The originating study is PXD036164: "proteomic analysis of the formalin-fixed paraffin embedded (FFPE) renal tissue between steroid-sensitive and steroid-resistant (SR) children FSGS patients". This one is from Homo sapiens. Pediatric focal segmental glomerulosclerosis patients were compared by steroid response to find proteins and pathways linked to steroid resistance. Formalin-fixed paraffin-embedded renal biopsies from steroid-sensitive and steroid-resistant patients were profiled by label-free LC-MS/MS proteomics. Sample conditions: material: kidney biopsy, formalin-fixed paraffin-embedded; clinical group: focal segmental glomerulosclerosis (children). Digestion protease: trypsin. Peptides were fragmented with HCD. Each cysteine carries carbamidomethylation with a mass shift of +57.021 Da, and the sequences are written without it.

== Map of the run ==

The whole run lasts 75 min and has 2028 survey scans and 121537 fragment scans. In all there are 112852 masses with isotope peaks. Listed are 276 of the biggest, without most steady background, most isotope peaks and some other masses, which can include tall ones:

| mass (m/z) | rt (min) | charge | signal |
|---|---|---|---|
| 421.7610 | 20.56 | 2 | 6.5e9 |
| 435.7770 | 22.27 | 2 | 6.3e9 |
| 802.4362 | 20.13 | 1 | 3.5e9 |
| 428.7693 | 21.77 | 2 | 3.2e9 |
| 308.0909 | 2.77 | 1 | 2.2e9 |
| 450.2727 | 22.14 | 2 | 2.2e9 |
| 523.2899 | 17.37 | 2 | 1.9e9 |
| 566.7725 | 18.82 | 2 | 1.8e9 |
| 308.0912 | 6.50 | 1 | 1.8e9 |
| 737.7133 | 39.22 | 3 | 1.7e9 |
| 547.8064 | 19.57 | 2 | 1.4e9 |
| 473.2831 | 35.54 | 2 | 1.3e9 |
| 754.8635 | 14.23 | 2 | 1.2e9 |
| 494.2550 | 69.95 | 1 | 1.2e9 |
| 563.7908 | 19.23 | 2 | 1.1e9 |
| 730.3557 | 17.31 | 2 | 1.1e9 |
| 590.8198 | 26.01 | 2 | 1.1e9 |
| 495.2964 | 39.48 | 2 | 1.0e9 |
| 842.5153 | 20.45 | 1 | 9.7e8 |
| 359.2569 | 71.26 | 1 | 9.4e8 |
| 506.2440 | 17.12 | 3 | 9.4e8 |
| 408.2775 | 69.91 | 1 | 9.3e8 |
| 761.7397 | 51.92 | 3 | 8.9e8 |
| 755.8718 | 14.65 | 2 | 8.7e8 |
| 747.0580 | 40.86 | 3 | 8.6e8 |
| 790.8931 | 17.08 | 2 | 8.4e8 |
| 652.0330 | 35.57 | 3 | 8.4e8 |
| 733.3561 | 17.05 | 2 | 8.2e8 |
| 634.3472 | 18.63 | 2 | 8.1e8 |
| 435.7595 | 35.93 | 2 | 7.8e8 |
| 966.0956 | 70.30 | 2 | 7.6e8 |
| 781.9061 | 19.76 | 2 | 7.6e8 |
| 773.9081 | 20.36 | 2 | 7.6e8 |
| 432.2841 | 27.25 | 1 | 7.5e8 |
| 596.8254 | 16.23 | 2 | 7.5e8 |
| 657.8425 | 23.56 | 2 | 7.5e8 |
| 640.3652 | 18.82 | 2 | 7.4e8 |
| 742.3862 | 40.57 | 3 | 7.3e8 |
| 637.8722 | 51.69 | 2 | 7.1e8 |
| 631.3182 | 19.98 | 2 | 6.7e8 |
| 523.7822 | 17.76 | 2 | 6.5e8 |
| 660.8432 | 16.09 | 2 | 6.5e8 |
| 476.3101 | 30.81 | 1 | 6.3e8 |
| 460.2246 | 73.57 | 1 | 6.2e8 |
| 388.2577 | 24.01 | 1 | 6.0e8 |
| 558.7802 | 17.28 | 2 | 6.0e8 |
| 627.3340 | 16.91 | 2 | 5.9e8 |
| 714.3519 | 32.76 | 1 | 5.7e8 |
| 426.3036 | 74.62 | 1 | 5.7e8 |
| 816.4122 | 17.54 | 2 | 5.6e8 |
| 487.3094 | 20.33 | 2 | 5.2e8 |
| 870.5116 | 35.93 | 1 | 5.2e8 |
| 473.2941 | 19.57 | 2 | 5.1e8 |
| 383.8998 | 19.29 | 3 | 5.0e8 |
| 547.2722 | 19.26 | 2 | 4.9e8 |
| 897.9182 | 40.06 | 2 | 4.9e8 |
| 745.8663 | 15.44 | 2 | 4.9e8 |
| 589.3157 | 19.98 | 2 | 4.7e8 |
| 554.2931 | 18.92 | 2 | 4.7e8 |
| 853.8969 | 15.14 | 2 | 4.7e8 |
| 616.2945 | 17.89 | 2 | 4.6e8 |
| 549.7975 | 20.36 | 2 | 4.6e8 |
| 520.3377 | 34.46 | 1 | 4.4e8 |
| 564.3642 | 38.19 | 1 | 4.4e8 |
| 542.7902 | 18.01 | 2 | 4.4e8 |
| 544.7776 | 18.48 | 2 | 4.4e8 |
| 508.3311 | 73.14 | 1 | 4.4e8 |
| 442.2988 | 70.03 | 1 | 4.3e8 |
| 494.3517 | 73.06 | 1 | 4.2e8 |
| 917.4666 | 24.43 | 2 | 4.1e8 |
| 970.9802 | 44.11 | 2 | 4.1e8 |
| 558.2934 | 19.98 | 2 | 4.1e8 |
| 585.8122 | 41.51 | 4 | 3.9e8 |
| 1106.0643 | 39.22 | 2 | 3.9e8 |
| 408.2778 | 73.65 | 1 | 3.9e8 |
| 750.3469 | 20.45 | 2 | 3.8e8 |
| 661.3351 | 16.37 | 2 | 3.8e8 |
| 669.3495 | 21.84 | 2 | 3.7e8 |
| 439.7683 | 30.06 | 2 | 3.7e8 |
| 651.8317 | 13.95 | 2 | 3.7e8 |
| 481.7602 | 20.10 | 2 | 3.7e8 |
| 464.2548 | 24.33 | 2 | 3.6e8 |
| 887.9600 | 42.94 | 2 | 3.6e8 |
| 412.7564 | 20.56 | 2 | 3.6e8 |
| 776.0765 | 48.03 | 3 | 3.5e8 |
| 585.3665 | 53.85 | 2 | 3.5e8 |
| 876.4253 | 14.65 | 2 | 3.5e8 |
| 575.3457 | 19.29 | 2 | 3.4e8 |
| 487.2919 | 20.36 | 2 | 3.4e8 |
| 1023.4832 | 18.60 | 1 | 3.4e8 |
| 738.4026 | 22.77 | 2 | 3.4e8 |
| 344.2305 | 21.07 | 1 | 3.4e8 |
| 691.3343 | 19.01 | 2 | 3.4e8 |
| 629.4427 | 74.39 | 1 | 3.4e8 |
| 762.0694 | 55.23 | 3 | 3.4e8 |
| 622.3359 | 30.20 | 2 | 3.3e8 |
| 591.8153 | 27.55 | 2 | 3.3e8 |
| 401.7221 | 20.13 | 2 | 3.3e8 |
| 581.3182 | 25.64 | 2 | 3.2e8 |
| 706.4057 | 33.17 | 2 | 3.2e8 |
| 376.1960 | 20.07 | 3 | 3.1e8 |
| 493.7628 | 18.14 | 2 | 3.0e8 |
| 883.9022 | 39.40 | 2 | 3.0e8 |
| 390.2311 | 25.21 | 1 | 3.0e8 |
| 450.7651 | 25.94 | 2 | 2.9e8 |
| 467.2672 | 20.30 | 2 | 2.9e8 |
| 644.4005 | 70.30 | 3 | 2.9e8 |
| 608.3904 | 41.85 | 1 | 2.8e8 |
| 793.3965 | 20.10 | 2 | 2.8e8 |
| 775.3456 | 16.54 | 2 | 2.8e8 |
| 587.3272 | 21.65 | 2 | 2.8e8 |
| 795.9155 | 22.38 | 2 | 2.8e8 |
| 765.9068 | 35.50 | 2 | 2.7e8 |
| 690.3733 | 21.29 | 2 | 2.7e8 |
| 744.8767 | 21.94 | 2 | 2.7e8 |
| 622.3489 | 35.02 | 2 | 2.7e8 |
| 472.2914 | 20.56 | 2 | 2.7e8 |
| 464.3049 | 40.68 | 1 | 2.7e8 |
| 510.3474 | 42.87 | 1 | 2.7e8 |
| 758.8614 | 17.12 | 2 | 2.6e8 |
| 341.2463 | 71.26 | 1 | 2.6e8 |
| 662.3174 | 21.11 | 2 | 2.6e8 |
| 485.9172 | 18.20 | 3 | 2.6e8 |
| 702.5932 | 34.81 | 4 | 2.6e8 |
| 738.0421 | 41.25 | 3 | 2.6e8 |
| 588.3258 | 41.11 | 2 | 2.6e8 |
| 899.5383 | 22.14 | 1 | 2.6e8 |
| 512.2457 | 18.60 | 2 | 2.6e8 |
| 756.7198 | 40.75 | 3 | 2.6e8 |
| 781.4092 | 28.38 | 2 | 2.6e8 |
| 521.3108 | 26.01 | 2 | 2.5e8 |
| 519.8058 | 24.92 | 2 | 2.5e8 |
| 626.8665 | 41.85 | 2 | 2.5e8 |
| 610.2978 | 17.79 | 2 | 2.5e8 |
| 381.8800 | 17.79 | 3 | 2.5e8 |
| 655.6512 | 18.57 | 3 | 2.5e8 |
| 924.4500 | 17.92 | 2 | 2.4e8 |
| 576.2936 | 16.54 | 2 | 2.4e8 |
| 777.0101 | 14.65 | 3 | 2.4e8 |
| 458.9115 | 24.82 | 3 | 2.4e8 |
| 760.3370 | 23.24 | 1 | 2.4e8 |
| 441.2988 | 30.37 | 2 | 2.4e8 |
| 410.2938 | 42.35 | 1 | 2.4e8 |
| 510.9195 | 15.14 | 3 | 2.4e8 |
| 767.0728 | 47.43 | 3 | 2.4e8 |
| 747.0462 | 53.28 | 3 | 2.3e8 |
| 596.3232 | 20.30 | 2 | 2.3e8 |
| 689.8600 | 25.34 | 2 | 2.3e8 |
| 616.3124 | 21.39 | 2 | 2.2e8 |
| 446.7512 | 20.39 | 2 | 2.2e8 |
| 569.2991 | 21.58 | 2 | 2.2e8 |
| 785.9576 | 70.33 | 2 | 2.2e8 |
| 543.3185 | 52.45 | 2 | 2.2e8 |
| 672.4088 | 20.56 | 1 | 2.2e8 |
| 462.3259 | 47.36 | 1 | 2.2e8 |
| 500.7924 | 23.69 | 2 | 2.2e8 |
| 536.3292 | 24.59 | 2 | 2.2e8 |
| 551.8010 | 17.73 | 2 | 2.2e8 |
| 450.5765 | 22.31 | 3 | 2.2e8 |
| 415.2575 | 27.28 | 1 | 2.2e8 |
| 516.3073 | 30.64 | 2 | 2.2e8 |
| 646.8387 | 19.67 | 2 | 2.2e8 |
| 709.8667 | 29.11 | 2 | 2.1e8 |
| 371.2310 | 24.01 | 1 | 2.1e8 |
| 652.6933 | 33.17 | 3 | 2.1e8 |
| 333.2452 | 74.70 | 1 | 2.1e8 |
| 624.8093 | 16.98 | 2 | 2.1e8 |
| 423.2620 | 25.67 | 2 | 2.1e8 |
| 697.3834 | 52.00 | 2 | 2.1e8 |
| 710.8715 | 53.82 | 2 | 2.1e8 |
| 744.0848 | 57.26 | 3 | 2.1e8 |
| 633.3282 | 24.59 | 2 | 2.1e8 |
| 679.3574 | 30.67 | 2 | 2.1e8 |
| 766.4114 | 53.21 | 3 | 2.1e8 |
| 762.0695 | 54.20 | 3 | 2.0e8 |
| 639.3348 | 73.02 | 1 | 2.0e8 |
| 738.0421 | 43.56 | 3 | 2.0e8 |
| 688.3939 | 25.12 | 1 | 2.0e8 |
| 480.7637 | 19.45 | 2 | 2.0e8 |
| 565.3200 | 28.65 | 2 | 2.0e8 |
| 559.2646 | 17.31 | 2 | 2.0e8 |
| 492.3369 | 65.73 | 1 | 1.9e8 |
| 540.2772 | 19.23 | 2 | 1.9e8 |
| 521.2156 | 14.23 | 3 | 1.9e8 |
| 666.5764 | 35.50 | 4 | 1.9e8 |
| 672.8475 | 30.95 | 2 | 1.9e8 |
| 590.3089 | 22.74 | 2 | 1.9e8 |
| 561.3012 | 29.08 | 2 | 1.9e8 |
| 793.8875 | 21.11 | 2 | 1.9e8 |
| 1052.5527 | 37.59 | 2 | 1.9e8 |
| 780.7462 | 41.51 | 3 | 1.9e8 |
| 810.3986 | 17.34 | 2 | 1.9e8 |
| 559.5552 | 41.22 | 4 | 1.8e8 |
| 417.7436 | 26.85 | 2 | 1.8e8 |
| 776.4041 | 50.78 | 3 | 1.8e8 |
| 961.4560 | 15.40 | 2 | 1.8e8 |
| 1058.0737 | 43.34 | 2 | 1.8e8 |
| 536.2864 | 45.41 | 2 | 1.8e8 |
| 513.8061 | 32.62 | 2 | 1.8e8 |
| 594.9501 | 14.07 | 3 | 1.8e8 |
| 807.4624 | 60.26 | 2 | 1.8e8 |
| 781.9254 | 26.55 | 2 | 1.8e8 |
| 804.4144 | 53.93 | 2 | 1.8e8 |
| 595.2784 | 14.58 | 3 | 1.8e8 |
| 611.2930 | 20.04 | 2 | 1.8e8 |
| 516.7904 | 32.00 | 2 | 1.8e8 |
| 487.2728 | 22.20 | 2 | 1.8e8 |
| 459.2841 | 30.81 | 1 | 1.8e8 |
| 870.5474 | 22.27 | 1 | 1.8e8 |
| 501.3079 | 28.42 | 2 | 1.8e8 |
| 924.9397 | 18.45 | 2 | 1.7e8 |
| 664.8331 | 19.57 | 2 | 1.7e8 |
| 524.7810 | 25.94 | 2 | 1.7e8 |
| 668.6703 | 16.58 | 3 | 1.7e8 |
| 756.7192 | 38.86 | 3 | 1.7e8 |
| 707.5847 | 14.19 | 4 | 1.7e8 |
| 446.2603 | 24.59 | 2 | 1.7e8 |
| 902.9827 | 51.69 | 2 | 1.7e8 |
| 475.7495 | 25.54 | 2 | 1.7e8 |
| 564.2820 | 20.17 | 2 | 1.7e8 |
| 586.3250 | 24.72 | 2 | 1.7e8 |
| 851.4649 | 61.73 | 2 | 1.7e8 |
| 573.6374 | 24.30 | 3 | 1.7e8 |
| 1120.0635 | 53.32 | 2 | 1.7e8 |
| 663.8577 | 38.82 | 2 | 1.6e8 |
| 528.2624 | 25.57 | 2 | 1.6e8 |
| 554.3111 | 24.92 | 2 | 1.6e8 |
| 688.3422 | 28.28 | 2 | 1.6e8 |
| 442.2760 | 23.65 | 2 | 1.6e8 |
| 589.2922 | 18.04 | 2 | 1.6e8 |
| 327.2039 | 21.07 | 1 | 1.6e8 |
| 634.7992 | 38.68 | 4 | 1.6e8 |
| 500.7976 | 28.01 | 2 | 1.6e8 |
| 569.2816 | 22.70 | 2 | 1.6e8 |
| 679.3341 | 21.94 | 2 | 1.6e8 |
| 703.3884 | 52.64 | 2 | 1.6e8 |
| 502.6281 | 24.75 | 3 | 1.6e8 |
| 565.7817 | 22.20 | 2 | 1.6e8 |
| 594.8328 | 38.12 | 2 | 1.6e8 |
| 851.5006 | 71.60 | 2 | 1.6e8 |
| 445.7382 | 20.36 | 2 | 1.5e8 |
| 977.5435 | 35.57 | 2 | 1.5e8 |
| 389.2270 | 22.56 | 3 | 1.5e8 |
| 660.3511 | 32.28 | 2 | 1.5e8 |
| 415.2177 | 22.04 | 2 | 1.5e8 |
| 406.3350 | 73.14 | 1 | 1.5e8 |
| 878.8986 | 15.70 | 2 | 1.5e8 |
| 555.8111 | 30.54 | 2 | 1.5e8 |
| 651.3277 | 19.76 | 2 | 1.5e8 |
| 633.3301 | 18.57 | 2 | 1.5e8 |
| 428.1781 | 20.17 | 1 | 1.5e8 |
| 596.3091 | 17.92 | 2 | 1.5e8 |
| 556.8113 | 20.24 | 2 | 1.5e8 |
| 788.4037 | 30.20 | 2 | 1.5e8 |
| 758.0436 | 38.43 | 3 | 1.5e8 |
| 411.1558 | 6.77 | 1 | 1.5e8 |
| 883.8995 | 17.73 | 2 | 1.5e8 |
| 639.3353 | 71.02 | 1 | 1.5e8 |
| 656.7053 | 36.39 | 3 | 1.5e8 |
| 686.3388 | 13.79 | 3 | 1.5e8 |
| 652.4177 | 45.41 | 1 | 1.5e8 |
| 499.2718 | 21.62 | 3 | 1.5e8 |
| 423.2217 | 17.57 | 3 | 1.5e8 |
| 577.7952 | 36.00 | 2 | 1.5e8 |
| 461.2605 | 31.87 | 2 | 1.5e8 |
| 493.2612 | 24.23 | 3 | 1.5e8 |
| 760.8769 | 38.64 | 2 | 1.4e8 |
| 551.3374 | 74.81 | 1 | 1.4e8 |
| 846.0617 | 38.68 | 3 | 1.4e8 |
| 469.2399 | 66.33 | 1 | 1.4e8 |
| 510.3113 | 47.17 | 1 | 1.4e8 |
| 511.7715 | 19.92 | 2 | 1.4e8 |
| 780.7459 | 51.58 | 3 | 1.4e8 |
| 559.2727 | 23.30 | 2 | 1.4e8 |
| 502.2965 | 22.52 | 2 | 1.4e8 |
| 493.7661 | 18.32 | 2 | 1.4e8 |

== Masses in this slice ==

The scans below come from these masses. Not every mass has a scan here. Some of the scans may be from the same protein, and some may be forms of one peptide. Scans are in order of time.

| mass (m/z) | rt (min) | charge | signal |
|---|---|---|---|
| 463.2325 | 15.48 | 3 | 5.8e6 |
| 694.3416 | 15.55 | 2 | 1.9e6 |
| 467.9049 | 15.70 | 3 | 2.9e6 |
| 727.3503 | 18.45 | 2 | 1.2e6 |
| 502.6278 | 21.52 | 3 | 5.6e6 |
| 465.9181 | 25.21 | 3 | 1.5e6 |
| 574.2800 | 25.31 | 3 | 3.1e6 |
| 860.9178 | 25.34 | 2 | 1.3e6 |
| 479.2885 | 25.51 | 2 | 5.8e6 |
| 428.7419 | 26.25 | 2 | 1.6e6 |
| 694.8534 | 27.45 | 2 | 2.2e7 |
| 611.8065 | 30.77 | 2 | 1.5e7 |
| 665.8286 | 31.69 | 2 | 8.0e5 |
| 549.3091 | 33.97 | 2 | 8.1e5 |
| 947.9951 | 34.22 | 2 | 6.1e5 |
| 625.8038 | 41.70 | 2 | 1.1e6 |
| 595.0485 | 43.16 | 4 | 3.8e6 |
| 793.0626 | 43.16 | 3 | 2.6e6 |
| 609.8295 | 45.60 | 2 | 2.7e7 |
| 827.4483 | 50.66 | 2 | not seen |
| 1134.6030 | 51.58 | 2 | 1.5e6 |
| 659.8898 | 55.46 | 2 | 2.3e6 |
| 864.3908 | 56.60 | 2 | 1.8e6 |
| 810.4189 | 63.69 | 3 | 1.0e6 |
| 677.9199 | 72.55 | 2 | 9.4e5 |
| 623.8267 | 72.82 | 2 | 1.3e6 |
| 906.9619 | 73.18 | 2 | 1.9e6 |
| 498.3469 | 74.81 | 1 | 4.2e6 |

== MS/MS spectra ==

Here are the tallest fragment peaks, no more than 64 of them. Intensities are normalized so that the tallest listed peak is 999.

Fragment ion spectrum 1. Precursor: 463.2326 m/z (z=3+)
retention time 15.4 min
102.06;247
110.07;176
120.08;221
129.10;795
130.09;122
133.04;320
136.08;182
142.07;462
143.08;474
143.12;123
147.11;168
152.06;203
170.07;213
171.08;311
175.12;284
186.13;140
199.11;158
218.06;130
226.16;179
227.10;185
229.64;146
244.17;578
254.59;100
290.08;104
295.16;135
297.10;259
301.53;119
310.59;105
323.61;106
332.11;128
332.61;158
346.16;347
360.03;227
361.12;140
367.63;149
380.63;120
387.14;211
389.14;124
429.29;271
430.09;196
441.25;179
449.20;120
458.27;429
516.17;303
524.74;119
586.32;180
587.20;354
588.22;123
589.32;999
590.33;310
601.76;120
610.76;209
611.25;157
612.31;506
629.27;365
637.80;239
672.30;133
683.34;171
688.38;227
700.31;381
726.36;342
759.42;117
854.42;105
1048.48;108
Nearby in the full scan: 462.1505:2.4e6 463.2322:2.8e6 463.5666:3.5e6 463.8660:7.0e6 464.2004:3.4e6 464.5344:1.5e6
Peak identities:
mz,ion
102.06,immonium E
129.10,y1-H2O
130.09,y1-NH3
133.04,immonium C(cam)
147.11,y1
226.16,y2-H2O
244.17,y2
295.16,y5++
346.16,internal-CGK
361.12,internal-CEA
387.14,internal-PEC
429.29,y4
589.32,y5
611.25,b5-H2O
629.27,b5
637.80,y11++
672.30,a6
688.38,y6
700.31,b6
759.42,y7
1048.48,y9
Putative IDs: {"LPECEAVCGKPK": 0.99}
From: Haptoglobin (HP, P00738) (or a close relative)

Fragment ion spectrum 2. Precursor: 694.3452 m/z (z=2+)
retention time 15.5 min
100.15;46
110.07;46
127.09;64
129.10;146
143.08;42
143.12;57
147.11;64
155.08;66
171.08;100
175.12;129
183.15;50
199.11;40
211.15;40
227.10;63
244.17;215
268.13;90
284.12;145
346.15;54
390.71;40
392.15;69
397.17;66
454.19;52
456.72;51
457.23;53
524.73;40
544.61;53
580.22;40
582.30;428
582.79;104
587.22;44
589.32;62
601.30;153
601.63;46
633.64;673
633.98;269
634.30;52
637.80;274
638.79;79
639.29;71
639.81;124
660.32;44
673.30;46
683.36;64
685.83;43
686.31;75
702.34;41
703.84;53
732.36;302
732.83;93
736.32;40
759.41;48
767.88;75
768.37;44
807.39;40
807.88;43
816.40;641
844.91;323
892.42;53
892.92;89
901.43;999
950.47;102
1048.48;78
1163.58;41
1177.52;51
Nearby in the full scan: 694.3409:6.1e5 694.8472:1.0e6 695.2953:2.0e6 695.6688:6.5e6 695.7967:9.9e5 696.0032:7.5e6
Same neutral mass as scan 1, at another charge and at about the same time. Shared peaks include scan 1's y1, y2, y5, y7, y9 and y11++.
Peak identities:
mz,ion
129.10,y1-H2O
147.11,y1
183.15,a2
211.15,b2
244.17,y2
589.32,y5
637.80,y11++
685.83,precursor-NH3++
759.41,y7
1048.48,y9
1177.52,y10
Putative IDs: {"LPECEAVCGKPK": 0.90}
From: Haptoglobin (HP, P00738) (or a close relative)

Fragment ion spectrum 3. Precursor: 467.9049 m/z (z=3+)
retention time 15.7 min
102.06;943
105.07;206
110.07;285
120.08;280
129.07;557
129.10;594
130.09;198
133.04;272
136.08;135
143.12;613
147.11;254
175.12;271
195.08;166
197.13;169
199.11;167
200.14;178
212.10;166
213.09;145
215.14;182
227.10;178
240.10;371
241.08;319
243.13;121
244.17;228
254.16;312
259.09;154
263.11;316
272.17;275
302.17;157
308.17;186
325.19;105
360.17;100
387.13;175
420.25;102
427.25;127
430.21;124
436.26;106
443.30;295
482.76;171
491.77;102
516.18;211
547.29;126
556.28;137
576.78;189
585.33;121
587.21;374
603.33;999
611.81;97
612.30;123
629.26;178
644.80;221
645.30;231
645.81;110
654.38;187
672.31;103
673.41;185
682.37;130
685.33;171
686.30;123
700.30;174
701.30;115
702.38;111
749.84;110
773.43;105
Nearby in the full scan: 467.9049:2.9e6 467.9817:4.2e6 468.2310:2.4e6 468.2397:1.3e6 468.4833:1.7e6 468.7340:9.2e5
Relative to scan 1, this peptide measures about 14.02 Da heavier. Recurring here: that scan's b5, b6, y1 and y2. Shifted by that mass, divided by the ion's charge: scan 1's y4 to 443.30, y5 to 603.33, y5++ to 302.17, y7 to 773.43, y11++ to 644.80.
Peak identities:
mz,ion
102.06,immonium E
129.10,y1-H2O
130.09,y1-NH3
133.04,immonium C(cam)
147.11,y1
244.17,y2
302.17,y5++
430.21,y11+++
443.30,y4
603.33,y5
629.26,b5
644.80,y11++
645.30,y11++ 13C
672.31,a6
700.30,b6
773.43,y7
Putative IDs: {"LPECEAVCGK(me)PK": 0.90}
From: Haptoglobin (HP, P00738) (or a close relative)

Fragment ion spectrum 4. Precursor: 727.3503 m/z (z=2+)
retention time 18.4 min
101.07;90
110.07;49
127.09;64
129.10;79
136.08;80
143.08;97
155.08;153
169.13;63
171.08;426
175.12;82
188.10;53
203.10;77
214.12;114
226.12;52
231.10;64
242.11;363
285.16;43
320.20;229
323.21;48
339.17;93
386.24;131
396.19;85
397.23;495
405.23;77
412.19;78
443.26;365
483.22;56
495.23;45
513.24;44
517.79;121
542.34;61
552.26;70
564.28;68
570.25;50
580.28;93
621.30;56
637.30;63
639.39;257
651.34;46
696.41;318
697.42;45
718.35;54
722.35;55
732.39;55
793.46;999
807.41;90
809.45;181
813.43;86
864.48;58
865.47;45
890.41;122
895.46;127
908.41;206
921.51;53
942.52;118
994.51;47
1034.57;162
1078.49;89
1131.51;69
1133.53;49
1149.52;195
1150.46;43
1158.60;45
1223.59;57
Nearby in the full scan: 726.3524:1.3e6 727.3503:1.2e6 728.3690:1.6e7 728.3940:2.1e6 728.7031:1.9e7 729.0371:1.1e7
Peak identities:
mz,ion
129.10,y1-H2O
136.08,immonium Y
203.10,a2
231.10,b2
718.35,precursor-H2O++
732.39,y6
895.46,y7
1223.59,y11
Putative IDs: {"TEGDGVYTLNNE(me)K": 0.35, "other": 0.65}
From: Haptoglobin (HP, P00738), if the peptide is right

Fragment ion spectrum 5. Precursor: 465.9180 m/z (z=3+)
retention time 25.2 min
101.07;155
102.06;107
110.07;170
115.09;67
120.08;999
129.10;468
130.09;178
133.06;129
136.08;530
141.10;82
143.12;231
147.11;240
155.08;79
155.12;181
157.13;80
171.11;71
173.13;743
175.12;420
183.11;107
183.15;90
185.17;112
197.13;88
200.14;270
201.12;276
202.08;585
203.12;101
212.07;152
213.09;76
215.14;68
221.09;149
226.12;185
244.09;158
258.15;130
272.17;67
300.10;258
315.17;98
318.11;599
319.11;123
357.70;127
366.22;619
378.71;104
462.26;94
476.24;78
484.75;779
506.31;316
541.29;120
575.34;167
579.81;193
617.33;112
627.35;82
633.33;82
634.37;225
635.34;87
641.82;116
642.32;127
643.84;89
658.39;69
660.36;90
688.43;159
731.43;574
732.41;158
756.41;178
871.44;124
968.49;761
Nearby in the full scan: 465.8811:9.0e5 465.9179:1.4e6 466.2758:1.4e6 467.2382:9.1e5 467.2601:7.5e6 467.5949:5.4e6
Peak identities:
mz,ion
102.06,immonium E
120.08,immonium F
136.08,immonium Y
173.13,a2
175.12,y1
183.11,b2-H2O
201.12,b2
315.17,b3
378.71,y5++
476.24,y7-NH3++
484.75,y7++
541.29,y8++
627.35,y4
641.82,y10++
756.41,y5
871.44,y6
968.49,y7
Putative IDs: {"ISNIPDEYFK(me)R": 0.65, "ISNIPDE(me)YFKR": 0.20, "other": 0.15}
Too few site-determining ions to place the modification firmly.
From: Lumican (LUM, P51884)

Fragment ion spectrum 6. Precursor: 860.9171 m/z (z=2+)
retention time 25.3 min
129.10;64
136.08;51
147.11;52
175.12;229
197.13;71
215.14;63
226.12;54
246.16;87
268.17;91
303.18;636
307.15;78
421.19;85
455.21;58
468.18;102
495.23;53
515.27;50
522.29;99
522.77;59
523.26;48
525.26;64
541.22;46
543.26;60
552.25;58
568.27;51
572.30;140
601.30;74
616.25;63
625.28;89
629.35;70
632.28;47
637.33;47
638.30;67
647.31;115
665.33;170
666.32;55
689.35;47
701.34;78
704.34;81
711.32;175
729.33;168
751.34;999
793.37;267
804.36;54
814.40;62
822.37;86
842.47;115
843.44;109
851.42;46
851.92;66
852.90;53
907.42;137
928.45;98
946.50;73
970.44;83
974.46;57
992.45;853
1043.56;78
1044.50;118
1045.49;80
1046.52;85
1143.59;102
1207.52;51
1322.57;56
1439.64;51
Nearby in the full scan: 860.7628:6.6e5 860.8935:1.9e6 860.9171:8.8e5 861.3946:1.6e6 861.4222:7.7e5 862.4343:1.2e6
Peak identities:
mz,ion
129.10,y1-H2O
136.08,immonium Y
147.11,y1
197.13,b2-H2O
215.14,b2
307.15,y2
421.19,y3
568.27,b11-H2O++
625.28,y5
793.37,y7
804.36,y14++
814.40,b7
851.92,precursor-H2O++
907.42,y8
928.45,b8
1207.52,y10
1322.57,y11
Putative IDs: {"LTALDYHNPAGFNCK": 0.99}
From: RNA transcription, translation and transport factor protein (RTRAF, Q9Y224)

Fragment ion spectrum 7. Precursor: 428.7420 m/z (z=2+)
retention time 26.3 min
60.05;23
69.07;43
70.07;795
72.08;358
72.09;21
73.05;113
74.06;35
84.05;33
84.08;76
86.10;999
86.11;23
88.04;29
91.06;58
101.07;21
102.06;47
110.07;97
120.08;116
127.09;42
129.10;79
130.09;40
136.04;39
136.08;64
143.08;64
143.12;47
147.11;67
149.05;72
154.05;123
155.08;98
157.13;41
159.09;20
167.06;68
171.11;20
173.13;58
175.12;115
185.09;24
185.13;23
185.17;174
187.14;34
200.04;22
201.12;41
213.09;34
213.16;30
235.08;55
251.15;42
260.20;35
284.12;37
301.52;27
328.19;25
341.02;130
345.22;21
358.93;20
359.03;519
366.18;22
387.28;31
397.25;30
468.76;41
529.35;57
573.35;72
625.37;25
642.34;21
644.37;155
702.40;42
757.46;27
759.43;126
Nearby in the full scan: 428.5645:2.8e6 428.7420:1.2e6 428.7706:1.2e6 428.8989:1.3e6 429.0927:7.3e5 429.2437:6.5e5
Peak identities:
mz,ion
70.07,immonium P
72.08,immonium V
84.05,immonium E-H2O
86.10,immonium L/I
102.06,immonium E
127.09,a2
155.08,b2
159.09,immonium W
175.12,y1
185.17,internal-LV-CO
213.16,internal-LV
284.12,b3
387.28,y3
573.35,y4
702.40,y5
Putative IDs: {"PGEWLVR": 0.55, "other": 0.45}
From: Protein HTATIP2 (HTATIP2, Q9BUP3), if the peptide is right

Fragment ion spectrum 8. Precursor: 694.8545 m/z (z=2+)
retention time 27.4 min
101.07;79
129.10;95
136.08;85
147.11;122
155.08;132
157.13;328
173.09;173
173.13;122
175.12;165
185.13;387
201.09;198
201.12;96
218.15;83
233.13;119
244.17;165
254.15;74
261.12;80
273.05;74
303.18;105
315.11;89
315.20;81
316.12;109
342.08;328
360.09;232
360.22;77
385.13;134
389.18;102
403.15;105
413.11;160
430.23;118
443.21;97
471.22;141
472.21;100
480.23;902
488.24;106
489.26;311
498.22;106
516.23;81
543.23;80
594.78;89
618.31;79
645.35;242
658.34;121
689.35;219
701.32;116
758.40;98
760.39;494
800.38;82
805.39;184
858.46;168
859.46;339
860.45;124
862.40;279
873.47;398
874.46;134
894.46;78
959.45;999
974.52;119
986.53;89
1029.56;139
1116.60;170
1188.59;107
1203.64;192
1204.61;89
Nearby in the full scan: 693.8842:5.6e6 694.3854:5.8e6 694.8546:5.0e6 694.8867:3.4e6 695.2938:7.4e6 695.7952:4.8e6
Peak identities:
mz,ion
129.10,y1-H2O
147.11,y1
173.09,a2
201.09,b2
201.12,y2-NH3
218.15,y2
316.12,b3
360.22,y4
489.26,y5
498.22,b5-H2O
516.23,b5
618.31,y6
689.35,y7
760.39,y8
873.47,y9
986.53,y10
1188.59,y12
Putative IDs: {"AEDSLLAAEEAAAK": 0.99}
From: Isoform 6 of Tropomyosin alpha-1 chain (TPM1, P09493-6)

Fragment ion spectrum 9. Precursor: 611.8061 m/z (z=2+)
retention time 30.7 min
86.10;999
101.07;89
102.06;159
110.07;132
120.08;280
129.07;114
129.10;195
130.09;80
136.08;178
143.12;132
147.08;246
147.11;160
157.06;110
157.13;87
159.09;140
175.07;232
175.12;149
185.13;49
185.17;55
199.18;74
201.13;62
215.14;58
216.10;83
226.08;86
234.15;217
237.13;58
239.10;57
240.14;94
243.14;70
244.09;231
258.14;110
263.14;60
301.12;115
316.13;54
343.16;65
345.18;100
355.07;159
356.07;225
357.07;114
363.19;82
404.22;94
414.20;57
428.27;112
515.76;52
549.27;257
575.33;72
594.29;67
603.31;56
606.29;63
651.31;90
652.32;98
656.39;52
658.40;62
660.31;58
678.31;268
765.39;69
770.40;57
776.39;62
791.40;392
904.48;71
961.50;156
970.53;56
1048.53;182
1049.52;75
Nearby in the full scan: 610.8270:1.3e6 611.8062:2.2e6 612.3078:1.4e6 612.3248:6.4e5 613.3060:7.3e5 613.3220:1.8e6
Peak identities:
mz,ion
86.10,immonium L/I
102.06,immonium E
129.10,y1-H2O
130.09,y1-NH3
147.08,a2
147.11,y1
157.06,b2-H2O
175.07,b2
215.14,internal-LE-CO
234.15,y2
243.14,internal-LE
244.09,b3-H2O
258.14,internal-SGL
301.12,b4-H2O
316.13,internal-EW
345.18,y3-H2O
363.19,y3
414.20,b5-H2O
515.76,y9-H2O++
549.27,y4
678.31,y5
791.40,y6
904.48,y7
961.50,y8
1048.53,y9
Putative IDs: {"SSSGLLEWESK": 0.99}
From: Heterogeneous nuclear ribonucleoprotein L (HNRNPL, P14866)

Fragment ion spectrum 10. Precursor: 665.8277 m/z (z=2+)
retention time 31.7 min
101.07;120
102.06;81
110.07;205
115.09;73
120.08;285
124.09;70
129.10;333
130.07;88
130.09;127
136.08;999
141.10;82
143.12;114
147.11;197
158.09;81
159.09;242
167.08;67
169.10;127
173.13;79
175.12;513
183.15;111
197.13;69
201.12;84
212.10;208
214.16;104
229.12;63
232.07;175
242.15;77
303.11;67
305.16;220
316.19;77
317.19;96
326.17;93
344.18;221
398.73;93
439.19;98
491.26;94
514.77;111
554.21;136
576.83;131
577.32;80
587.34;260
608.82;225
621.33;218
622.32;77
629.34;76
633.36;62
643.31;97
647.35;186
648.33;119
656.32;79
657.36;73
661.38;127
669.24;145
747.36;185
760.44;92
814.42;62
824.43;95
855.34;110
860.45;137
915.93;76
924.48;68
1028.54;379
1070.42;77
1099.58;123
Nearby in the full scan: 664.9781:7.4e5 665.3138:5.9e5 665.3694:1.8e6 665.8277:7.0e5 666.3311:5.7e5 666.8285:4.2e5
Peak identities:
mz,ion
120.08,immonium F
158.09,y1-NH3
175.12,y1
232.07,b2
303.11,b3
514.77,y9++
587.34,y5
747.36,y6
860.45,y7
1028.54,y9
1099.58,y10
Putative IDs: {"ACAPALCPFPAR": 0.99}
From: Kielin/chordin-like protein (KCP, Q6ZWJ8)

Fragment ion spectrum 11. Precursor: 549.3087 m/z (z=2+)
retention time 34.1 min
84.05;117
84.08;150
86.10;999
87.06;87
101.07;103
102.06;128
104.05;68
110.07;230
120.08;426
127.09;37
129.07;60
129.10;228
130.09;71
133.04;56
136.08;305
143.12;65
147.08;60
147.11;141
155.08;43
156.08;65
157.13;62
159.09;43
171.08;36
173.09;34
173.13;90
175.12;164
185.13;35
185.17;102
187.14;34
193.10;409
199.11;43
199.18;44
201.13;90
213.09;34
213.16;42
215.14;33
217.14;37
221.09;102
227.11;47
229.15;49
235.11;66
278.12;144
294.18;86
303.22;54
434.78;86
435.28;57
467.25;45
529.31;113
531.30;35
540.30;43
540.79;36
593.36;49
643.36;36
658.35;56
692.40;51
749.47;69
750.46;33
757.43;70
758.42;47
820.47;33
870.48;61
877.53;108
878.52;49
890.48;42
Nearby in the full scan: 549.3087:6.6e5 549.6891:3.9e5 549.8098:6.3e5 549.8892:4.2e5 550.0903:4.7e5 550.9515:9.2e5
Peak identities:
mz,ion
84.08,immonium K-NH3
120.08,immonium F
129.10,y1-H2O
130.09,y1-NH3
136.08,immonium Y
147.11,y1
193.10,a2
221.09,b2
278.12,b3
294.18,y2
540.30,precursor-H2O++
540.79,precursor-NH3++
593.36,y5
749.47,y7
877.53,y9
Putative IDs: {"GYGAGVVTVFK": 0.99}
From: ADP-ribosylhydrolase ARH3 (ADPRS, Q9NX46)

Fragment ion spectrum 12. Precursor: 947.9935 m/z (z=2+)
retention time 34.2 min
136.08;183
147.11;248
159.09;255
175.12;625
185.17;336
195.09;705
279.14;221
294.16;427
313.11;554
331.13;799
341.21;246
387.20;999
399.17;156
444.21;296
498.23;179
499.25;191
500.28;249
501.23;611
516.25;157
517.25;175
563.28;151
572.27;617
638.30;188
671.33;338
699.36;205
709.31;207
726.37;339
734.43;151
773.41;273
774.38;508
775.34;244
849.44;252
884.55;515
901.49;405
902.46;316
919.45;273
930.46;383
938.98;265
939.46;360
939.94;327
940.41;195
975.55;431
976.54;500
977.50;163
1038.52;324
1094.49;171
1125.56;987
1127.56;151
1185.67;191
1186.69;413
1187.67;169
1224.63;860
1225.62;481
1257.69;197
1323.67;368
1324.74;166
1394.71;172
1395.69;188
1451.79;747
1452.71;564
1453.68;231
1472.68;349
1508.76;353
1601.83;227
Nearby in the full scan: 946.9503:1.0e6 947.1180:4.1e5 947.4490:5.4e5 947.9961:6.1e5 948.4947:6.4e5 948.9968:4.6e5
Peak identities:
mz,ion
175.12,y1
313.11,b3-H2O
331.13,b3
387.20,y3
444.21,b4
500.28,y4
501.23,b5
563.28,y10++
572.27,b6
671.33,b7
726.37,y14++
773.41,y7
938.98,precursor-H2O++
939.46,precursor-NH3++
1038.52,y9
1125.56,y10
1224.63,y11
1323.67,y12
1394.71,y13
1395.69,b14
1508.76,b15
Putative IDs: {"(fo)-SSQIGAVVSHQSSVIPDR": 0.85, "other": 0.15}
From: Pyridoxine-5'-phosphate oxidase (PNPO, Q9NVS9)

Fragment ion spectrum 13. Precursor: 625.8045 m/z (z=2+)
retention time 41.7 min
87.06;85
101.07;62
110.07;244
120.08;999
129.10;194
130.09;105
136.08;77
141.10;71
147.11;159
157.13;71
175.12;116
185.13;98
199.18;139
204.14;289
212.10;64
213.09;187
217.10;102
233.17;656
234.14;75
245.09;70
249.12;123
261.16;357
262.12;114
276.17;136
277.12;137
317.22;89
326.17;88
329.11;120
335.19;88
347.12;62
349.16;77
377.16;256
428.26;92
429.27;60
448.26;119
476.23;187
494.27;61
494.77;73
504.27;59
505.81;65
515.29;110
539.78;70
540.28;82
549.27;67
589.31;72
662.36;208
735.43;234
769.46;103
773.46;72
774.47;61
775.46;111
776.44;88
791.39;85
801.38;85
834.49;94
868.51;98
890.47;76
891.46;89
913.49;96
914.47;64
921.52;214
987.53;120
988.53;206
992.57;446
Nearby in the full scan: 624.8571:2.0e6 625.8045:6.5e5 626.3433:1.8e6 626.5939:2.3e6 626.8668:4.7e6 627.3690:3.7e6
Peak identities:
mz,ion
129.10,y1-H2O
130.09,y1-NH3
147.11,y1
234.14,y2
329.11,b4-H2O
347.12,b4
549.27,y4
791.39,y6
Putative IDs: {"(fo)-SSSGLLEWESK": 0.35, "other": 0.65}
From: Heterogeneous nuclear ribonucleoprotein L (HNRNPL, P14866), if the peptide is right

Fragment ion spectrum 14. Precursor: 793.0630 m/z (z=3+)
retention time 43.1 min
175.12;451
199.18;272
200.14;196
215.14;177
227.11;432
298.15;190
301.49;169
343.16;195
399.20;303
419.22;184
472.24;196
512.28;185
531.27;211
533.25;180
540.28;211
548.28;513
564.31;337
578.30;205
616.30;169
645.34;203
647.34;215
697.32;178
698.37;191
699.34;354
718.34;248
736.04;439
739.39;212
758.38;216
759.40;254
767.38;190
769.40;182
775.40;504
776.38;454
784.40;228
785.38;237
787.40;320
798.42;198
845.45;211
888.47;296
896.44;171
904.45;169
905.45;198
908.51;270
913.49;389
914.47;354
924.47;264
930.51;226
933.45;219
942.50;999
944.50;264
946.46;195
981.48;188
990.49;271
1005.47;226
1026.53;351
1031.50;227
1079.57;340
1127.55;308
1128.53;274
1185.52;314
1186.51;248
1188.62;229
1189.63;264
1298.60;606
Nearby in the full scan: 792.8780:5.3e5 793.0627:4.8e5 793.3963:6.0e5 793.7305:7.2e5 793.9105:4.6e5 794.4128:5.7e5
Peak identities:
mz,ion
227.11,y2
298.15,y3
399.20,y4
512.28,y5
531.27,y10-H2O++
540.28,y10++
718.34,b14++
736.04,y21+++
845.45,y8
905.45,y17-H2O++
914.47,y17++
933.45,b18++
942.50,y9
981.48,b19-NH3++
1031.50,b20-H2O++
1079.57,y10
1185.52,b12
1298.60,b13
Putative IDs: {"GNPGSHFCGGTLIHPSFVLTAAH": 0.90}
From: Myeloblastin (PRTN3, P24158)

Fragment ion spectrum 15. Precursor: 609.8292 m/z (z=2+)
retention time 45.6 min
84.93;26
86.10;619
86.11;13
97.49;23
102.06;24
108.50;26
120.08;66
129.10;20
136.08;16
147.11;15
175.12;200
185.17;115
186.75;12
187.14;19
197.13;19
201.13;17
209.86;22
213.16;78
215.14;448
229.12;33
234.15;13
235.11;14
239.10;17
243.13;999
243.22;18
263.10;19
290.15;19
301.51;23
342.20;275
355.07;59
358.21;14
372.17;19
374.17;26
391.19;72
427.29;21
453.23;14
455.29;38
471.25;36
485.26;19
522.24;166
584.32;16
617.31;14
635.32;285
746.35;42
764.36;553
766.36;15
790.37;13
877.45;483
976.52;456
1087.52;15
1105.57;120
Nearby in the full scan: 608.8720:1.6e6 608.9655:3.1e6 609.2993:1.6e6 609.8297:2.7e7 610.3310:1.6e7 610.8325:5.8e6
Peak identities:
mz,ion
86.10,immonium L/I
102.06,immonium E
175.12,y1
185.17,internal-VI-CO
201.13,internal-EV-CO
213.16,internal-VI
215.14,a2
229.12,internal-EV
243.13,b2
290.15,y2
342.20,b3
374.17,y3-NH3
391.19,y3
455.29,b4
471.25,internal-EVIE
522.24,y4
617.31,y5-H2O
635.32,y5
746.35,y6-H2O
764.36,y6
877.45,y7
976.52,y8
1105.57,y9
Putative IDs: {"IEVIEIMTDR": 0.99}
From: Heterogeneous nuclear ribonucleoprotein A1 (HNRNPA1, P09651) (or a close relative)

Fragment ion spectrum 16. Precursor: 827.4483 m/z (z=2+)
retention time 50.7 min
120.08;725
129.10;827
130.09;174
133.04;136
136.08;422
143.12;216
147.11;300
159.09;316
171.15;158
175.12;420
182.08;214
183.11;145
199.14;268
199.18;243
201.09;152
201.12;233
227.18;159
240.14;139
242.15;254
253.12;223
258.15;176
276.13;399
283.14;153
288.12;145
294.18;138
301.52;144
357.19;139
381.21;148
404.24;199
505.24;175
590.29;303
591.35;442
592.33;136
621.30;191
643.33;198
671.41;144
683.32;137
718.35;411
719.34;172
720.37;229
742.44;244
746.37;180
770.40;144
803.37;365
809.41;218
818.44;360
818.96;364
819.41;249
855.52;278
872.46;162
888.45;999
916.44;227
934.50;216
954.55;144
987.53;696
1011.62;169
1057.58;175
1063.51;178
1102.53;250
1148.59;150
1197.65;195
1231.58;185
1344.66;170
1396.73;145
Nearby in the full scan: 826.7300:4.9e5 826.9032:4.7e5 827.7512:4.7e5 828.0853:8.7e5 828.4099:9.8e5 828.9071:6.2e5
Peak identities:
mz,ion
120.08,immonium F
129.10,y1-H2O
130.09,y1-NH3
147.11,y1
240.14,b2-H2O
294.18,y2
381.21,y3
591.35,y5
720.37,b6
818.44,precursor-H2O++
934.50,b8
1063.51,b9
1396.73,y12
Putative IDs: {"KETFDVTLEPLSFK": 0.99}
From: Coagulation factor XIII A chain (F13A1, P00488)

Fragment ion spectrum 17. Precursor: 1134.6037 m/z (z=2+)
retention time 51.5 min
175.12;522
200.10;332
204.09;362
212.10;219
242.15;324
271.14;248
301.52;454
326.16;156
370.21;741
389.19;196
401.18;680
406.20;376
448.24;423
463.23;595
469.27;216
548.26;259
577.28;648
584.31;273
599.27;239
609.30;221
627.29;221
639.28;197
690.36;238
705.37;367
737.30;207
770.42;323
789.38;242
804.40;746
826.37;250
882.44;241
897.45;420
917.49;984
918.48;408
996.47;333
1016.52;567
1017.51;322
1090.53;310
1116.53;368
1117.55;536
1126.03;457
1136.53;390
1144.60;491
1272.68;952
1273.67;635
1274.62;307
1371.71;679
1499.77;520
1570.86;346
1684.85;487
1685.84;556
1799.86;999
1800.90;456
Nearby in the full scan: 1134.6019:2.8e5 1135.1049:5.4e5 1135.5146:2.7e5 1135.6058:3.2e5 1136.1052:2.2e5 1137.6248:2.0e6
Peak identities:
mz,ion
175.12,y1
242.15,b3
271.14,internal-AAQ
370.21,b4
448.24,y3
469.27,b5
577.28,y4
584.31,b6
690.36,y5
804.40,y6
897.45,b10
917.49,y7
1144.60,y9
1272.68,y10
1570.86,y13
1684.85,y15
1685.84,y15 13C
Putative IDs: {"VAAQVDGGAQVQQVLNIECLR": 0.99}
From: AP-2 complex subunit alpha-1 (AP2A1, O95782)

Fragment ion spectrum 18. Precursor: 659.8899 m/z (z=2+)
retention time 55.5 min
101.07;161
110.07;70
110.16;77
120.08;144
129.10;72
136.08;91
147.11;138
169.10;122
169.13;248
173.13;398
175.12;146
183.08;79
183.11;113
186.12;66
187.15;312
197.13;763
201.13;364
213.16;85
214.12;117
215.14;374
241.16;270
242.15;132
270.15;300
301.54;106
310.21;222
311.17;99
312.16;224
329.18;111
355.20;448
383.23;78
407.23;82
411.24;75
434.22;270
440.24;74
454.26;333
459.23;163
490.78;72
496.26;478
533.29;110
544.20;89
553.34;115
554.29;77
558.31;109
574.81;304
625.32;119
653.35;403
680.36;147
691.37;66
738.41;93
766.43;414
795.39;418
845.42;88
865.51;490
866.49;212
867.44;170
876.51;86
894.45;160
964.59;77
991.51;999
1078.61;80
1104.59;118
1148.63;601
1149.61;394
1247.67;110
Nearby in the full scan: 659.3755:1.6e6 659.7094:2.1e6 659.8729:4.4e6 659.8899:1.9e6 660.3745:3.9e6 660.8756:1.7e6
Peak identities:
mz,ion
110.07,immonium H
175.12,y1
213.16,a2
241.16,b2
242.15,internal-LGA
355.20,b3
454.26,b4
553.34,b5
653.35,y6
766.43,y7
865.51,y8
1078.61,y10
Putative IDs: {"(fo)-LVNVVLGAHNVR": 0.80, "other": 0.20}
From: Myeloblastin (PRTN3, P24158), if the peptide is right

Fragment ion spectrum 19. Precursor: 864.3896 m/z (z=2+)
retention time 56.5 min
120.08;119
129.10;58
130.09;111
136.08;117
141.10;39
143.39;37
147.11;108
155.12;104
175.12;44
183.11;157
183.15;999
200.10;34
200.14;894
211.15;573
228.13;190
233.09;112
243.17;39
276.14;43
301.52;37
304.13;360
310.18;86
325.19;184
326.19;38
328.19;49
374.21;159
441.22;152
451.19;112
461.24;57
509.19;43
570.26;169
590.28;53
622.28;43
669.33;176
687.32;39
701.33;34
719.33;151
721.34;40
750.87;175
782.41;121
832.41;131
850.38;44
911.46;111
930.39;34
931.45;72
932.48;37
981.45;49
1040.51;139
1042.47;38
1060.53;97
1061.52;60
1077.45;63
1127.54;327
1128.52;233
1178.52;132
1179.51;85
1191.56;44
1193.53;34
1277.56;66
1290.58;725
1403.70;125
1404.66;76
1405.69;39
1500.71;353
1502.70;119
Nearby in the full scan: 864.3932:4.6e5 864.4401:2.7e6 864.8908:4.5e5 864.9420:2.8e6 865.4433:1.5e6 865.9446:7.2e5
Peak identities:
mz,ion
120.08,immonium F
129.10,y1-H2O
130.09,y1-NH3
147.11,y1
233.09,b2
276.14,a3
304.13,b3
451.19,b4
930.39,y8
1077.45,y9
1277.56,y11
Putative IDs: {"(fo)-GFAFVTFDDHDSVDK": 0.35, "other": 0.65}
From: Heterogeneous nuclear ribonucleoprotein A1 (HNRNPA1, P09651) (or a close relative), if the peptide is right

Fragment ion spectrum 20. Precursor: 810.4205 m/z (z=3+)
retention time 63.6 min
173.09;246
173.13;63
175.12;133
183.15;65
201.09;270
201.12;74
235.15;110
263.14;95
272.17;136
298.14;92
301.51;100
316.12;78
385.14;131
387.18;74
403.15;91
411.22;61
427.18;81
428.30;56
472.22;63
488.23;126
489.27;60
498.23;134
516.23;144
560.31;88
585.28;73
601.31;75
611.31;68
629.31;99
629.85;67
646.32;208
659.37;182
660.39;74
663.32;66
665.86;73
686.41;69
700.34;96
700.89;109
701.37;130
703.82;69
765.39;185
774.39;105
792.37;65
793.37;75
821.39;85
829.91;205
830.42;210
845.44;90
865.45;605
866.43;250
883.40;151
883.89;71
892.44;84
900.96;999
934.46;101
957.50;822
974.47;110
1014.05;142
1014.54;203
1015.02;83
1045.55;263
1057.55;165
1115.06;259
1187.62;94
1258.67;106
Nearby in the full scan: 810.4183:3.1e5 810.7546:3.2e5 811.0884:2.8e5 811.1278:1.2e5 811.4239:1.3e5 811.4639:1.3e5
Relative to scan 8, the neutral mass is about 1040.55 Da heavier. Recurring here: scan 8's b2, b3 and b5.
Peak identities:
mz,ion
173.09,a2
173.13,internal-SL-CO
175.12,y1
201.09,b2
201.12,internal-SL
316.12,b3
385.14,b4-H2O
403.15,b4
488.23,a5
489.27,y4
498.23,b5-H2O
516.23,b5
560.31,y5
601.31,a6
611.31,b6-H2O
629.31,b6
629.85,y12++
659.37,y6
700.34,b7
700.89,y14++
765.39,y15++
774.39,y7
821.39,y16-NH3++
829.91,y16++
845.44,y8
865.45,y17++
892.44,y18-NH3++
900.96,y18++
957.50,y19++
974.47,y9
1014.05,y20++
1057.55,y21++
1115.06,y22++
1187.62,y11
1258.67,y12
Putative IDs: {"AEDSLLAAEEAAAK(me)AEADVASLNR": 0.85, "other": 0.15}
From: Isoform 6 of Tropomyosin alpha-1 chain (TPM1, P09493-6)

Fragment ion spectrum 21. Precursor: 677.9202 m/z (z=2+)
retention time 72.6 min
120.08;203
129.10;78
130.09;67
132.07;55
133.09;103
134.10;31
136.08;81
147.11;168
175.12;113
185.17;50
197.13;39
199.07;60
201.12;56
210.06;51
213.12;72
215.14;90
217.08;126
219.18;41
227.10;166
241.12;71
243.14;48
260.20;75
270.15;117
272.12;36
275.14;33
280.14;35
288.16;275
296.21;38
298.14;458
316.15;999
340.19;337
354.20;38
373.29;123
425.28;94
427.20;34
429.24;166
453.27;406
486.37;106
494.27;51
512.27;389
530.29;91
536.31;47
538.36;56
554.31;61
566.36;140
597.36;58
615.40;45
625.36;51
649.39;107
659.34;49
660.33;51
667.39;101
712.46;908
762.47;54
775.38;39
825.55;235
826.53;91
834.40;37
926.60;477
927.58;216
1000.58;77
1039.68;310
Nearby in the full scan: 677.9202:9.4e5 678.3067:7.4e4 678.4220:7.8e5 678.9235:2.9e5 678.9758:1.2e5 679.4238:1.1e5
Peak identities:
mz,ion
129.10,y1-H2O
130.09,y1-NH3
147.11,y1
199.07,b2-H2O
201.12,internal-TV
217.08,b2
227.10,internal-PE
243.14,internal-EI
260.20,y2
288.16,a3
298.14,b3-H2O
316.15,b3
340.19,internal-IPE
373.29,y3
425.28,internal-LTIP
429.24,b4
453.27,internal-IPEI
486.37,y4
512.27,b5-H2O
530.29,b5
566.36,internal-PEIII
615.40,y5
625.36,b6-H2O
712.46,y6
825.55,y7
926.60,y8
1039.68,y9
Putative IDs: {"(fo)-STVLTIPEIIIK": 0.85, "other": 0.15}
From: Coagulation factor XIII A chain (F13A1, P00488)

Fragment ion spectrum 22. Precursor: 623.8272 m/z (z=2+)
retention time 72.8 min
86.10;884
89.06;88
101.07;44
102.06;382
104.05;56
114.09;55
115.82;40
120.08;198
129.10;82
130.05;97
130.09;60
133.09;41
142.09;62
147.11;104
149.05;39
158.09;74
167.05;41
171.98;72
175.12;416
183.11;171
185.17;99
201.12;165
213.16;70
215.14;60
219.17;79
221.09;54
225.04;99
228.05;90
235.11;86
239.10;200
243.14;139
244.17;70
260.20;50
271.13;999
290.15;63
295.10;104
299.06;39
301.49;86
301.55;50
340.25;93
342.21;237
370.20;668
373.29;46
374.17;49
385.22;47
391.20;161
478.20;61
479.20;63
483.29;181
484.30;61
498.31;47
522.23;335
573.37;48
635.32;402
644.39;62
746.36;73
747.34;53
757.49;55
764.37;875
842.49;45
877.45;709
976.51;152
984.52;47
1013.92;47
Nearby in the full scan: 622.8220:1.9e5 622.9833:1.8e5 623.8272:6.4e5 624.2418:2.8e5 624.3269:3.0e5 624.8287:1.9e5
Against scan 15, this peptide measures about 28.00 Da heavier. The peaks in common include scan 15's y1, y2, y3, y4, y5, y6 and y7. Shifted by that mass: that scan's b2 to 271.13, b3 to 370.20, b4 to 483.29.
Peak identities:
mz,ion
86.10,immonium L/I
102.06,immonium E
104.05,immonium M
114.09,a1
142.09,b1
158.09,y1-NH3
175.12,y1
185.17,internal-VI-CO
213.16,internal-VI
243.14,a2
271.13,b2
290.15,y2
342.21,a3
370.20,b3
374.17,y3-NH3
391.20,y3
483.29,b4
522.23,y4
635.32,y5
747.34,y6-NH3
764.37,y6
877.45,y7
Putative IDs: {"(fo)-IEVIEIMTDR": 0.90}
From: Heterogeneous nuclear ribonucleoprotein A1 (HNRNPA1, P09651) (or a close relative)

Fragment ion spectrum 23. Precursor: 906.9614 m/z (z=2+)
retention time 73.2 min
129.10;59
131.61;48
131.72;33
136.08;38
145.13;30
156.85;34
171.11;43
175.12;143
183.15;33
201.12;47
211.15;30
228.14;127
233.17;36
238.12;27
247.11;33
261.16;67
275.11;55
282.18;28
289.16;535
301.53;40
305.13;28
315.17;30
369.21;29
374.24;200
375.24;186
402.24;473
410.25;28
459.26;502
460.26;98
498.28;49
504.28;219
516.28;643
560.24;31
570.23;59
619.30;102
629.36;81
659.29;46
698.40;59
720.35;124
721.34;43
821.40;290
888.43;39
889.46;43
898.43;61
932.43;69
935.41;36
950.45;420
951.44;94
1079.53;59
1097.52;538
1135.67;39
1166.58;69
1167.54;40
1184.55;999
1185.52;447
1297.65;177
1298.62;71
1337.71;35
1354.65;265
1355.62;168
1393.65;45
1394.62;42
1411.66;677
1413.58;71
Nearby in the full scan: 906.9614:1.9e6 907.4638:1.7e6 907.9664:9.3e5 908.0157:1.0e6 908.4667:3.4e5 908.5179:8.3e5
Peak identities:
mz,ion
171.11,internal-IG
175.12,y1
201.12,internal-LS
228.14,internal-IGG
261.16,a2
289.16,b2
315.17,internal-GGLS
374.24,a3
375.24,y3
402.24,b3
459.26,b4
498.28,b5-H2O
504.28,y4
516.28,b5
619.30,y5
629.36,b6
698.40,b7-H2O
720.35,y6
821.40,y7
898.43,precursor-NH3++
932.43,y8-H2O
950.45,y8
1097.52,y9
1167.54,y10-NH3
1184.55,y10
1297.65,y11
1354.65,y12
1393.65,y13-H2O
1394.62,y13-NH3
1411.66,y13
Putative IDs: {"(fo)-LFIGGLSFETTDESLR": 0.90}
From: Heterogeneous nuclear ribonucleoprotein A1 (HNRNPA1, P09651) (or a close relative)

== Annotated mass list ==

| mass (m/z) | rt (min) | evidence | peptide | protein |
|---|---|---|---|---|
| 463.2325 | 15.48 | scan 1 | LPECEAVCGKPK | HP (or a close relative) |
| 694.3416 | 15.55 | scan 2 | LPECEAVCGKPK | HP (or a close relative) |
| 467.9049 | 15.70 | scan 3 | LPECEAVCGK(me)PK | HP (or a close relative) |
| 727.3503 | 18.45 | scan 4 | TEGDGVYTLNNE(me)K (only a guess) | HP, if the peptide is right |
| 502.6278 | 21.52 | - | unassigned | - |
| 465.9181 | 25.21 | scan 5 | ISNIPDEYFK(me)R (site uncertain) | LUM |
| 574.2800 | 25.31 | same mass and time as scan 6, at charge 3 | LTALDYHNPAGFNCK | RTRAF |
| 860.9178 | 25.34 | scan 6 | LTALDYHNPAGFNCK | RTRAF |
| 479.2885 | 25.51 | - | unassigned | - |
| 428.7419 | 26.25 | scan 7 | PGEWLVR (uncertain) | HTATIP2, if the peptide is right |
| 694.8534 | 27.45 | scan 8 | AEDSLLAAEEAAAK | TPM1 |
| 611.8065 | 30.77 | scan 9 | SSSGLLEWESK | HNRNPL |
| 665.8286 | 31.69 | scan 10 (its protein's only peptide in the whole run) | ACAPALCPFPAR | KCP (rests on one peptide) |
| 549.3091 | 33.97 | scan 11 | GYGAGVVTVFK | ADPRS |
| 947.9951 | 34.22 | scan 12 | (fo)-SSQIGAVVSHQSSVIPDR | PNPO |
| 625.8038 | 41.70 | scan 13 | (fo)-SSSGLLEWESK (only a guess) | HNRNPL, if the peptide is right |
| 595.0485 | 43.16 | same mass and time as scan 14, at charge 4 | GNPGSHFCGGTLIHPSFVLTAAH | PRTN3 |
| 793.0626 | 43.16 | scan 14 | GNPGSHFCGGTLIHPSFVLTAAH | PRTN3 |
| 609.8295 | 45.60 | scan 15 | IEVIEIMTDR | HNRNPA1 (or a close relative) |
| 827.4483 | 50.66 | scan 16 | KETFDVTLEPLSFK | F13A1 |
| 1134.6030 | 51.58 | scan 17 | VAAQVDGGAQVQQVLNIECLR | AP2A1 |
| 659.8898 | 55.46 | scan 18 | (fo)-LVNVVLGAHNVR (uncertain) | PRTN3, if the peptide is right |
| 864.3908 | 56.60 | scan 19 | (fo)-GFAFVTFDDHDSVDK (only a guess) | HNRNPA1 (or a close relative), if the peptide is right |
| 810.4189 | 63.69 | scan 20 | AEDSLLAAEEAAAK(me)AEADVASLNR | TPM1 |
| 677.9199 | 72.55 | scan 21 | (fo)-STVLTIPEIIIK | F13A1 |
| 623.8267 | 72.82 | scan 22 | (fo)-IEVIEIMTDR | HNRNPA1 (or a close relative) |
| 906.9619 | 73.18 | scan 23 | (fo)-LFIGGLSFETTDESLR | HNRNPA1 (or a close relative) |
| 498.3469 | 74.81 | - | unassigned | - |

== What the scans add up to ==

- Scans 8 and 20: 2 peptides of Isoform 6 of Tropomyosin alpha-1 chain (TPM1, P09493-6). These scans cover residues 67-90 of its 284 residues.
- Scans 15, 22 and 23: 2 peptides of Heterogeneous nuclear ribonucleoprotein A1 (HNRNPA1, P09651). These scans cover residues 16-31 and 131-140 of its 372 residues. Each could also come from a close relative. Scan 19 may belong here too.
- Scans 16 and 21: 2 peptides of Coagulation factor XIII A chain (F13A1, P00488). These scans cover residues 571-584 and 625-636 of its 732 residues.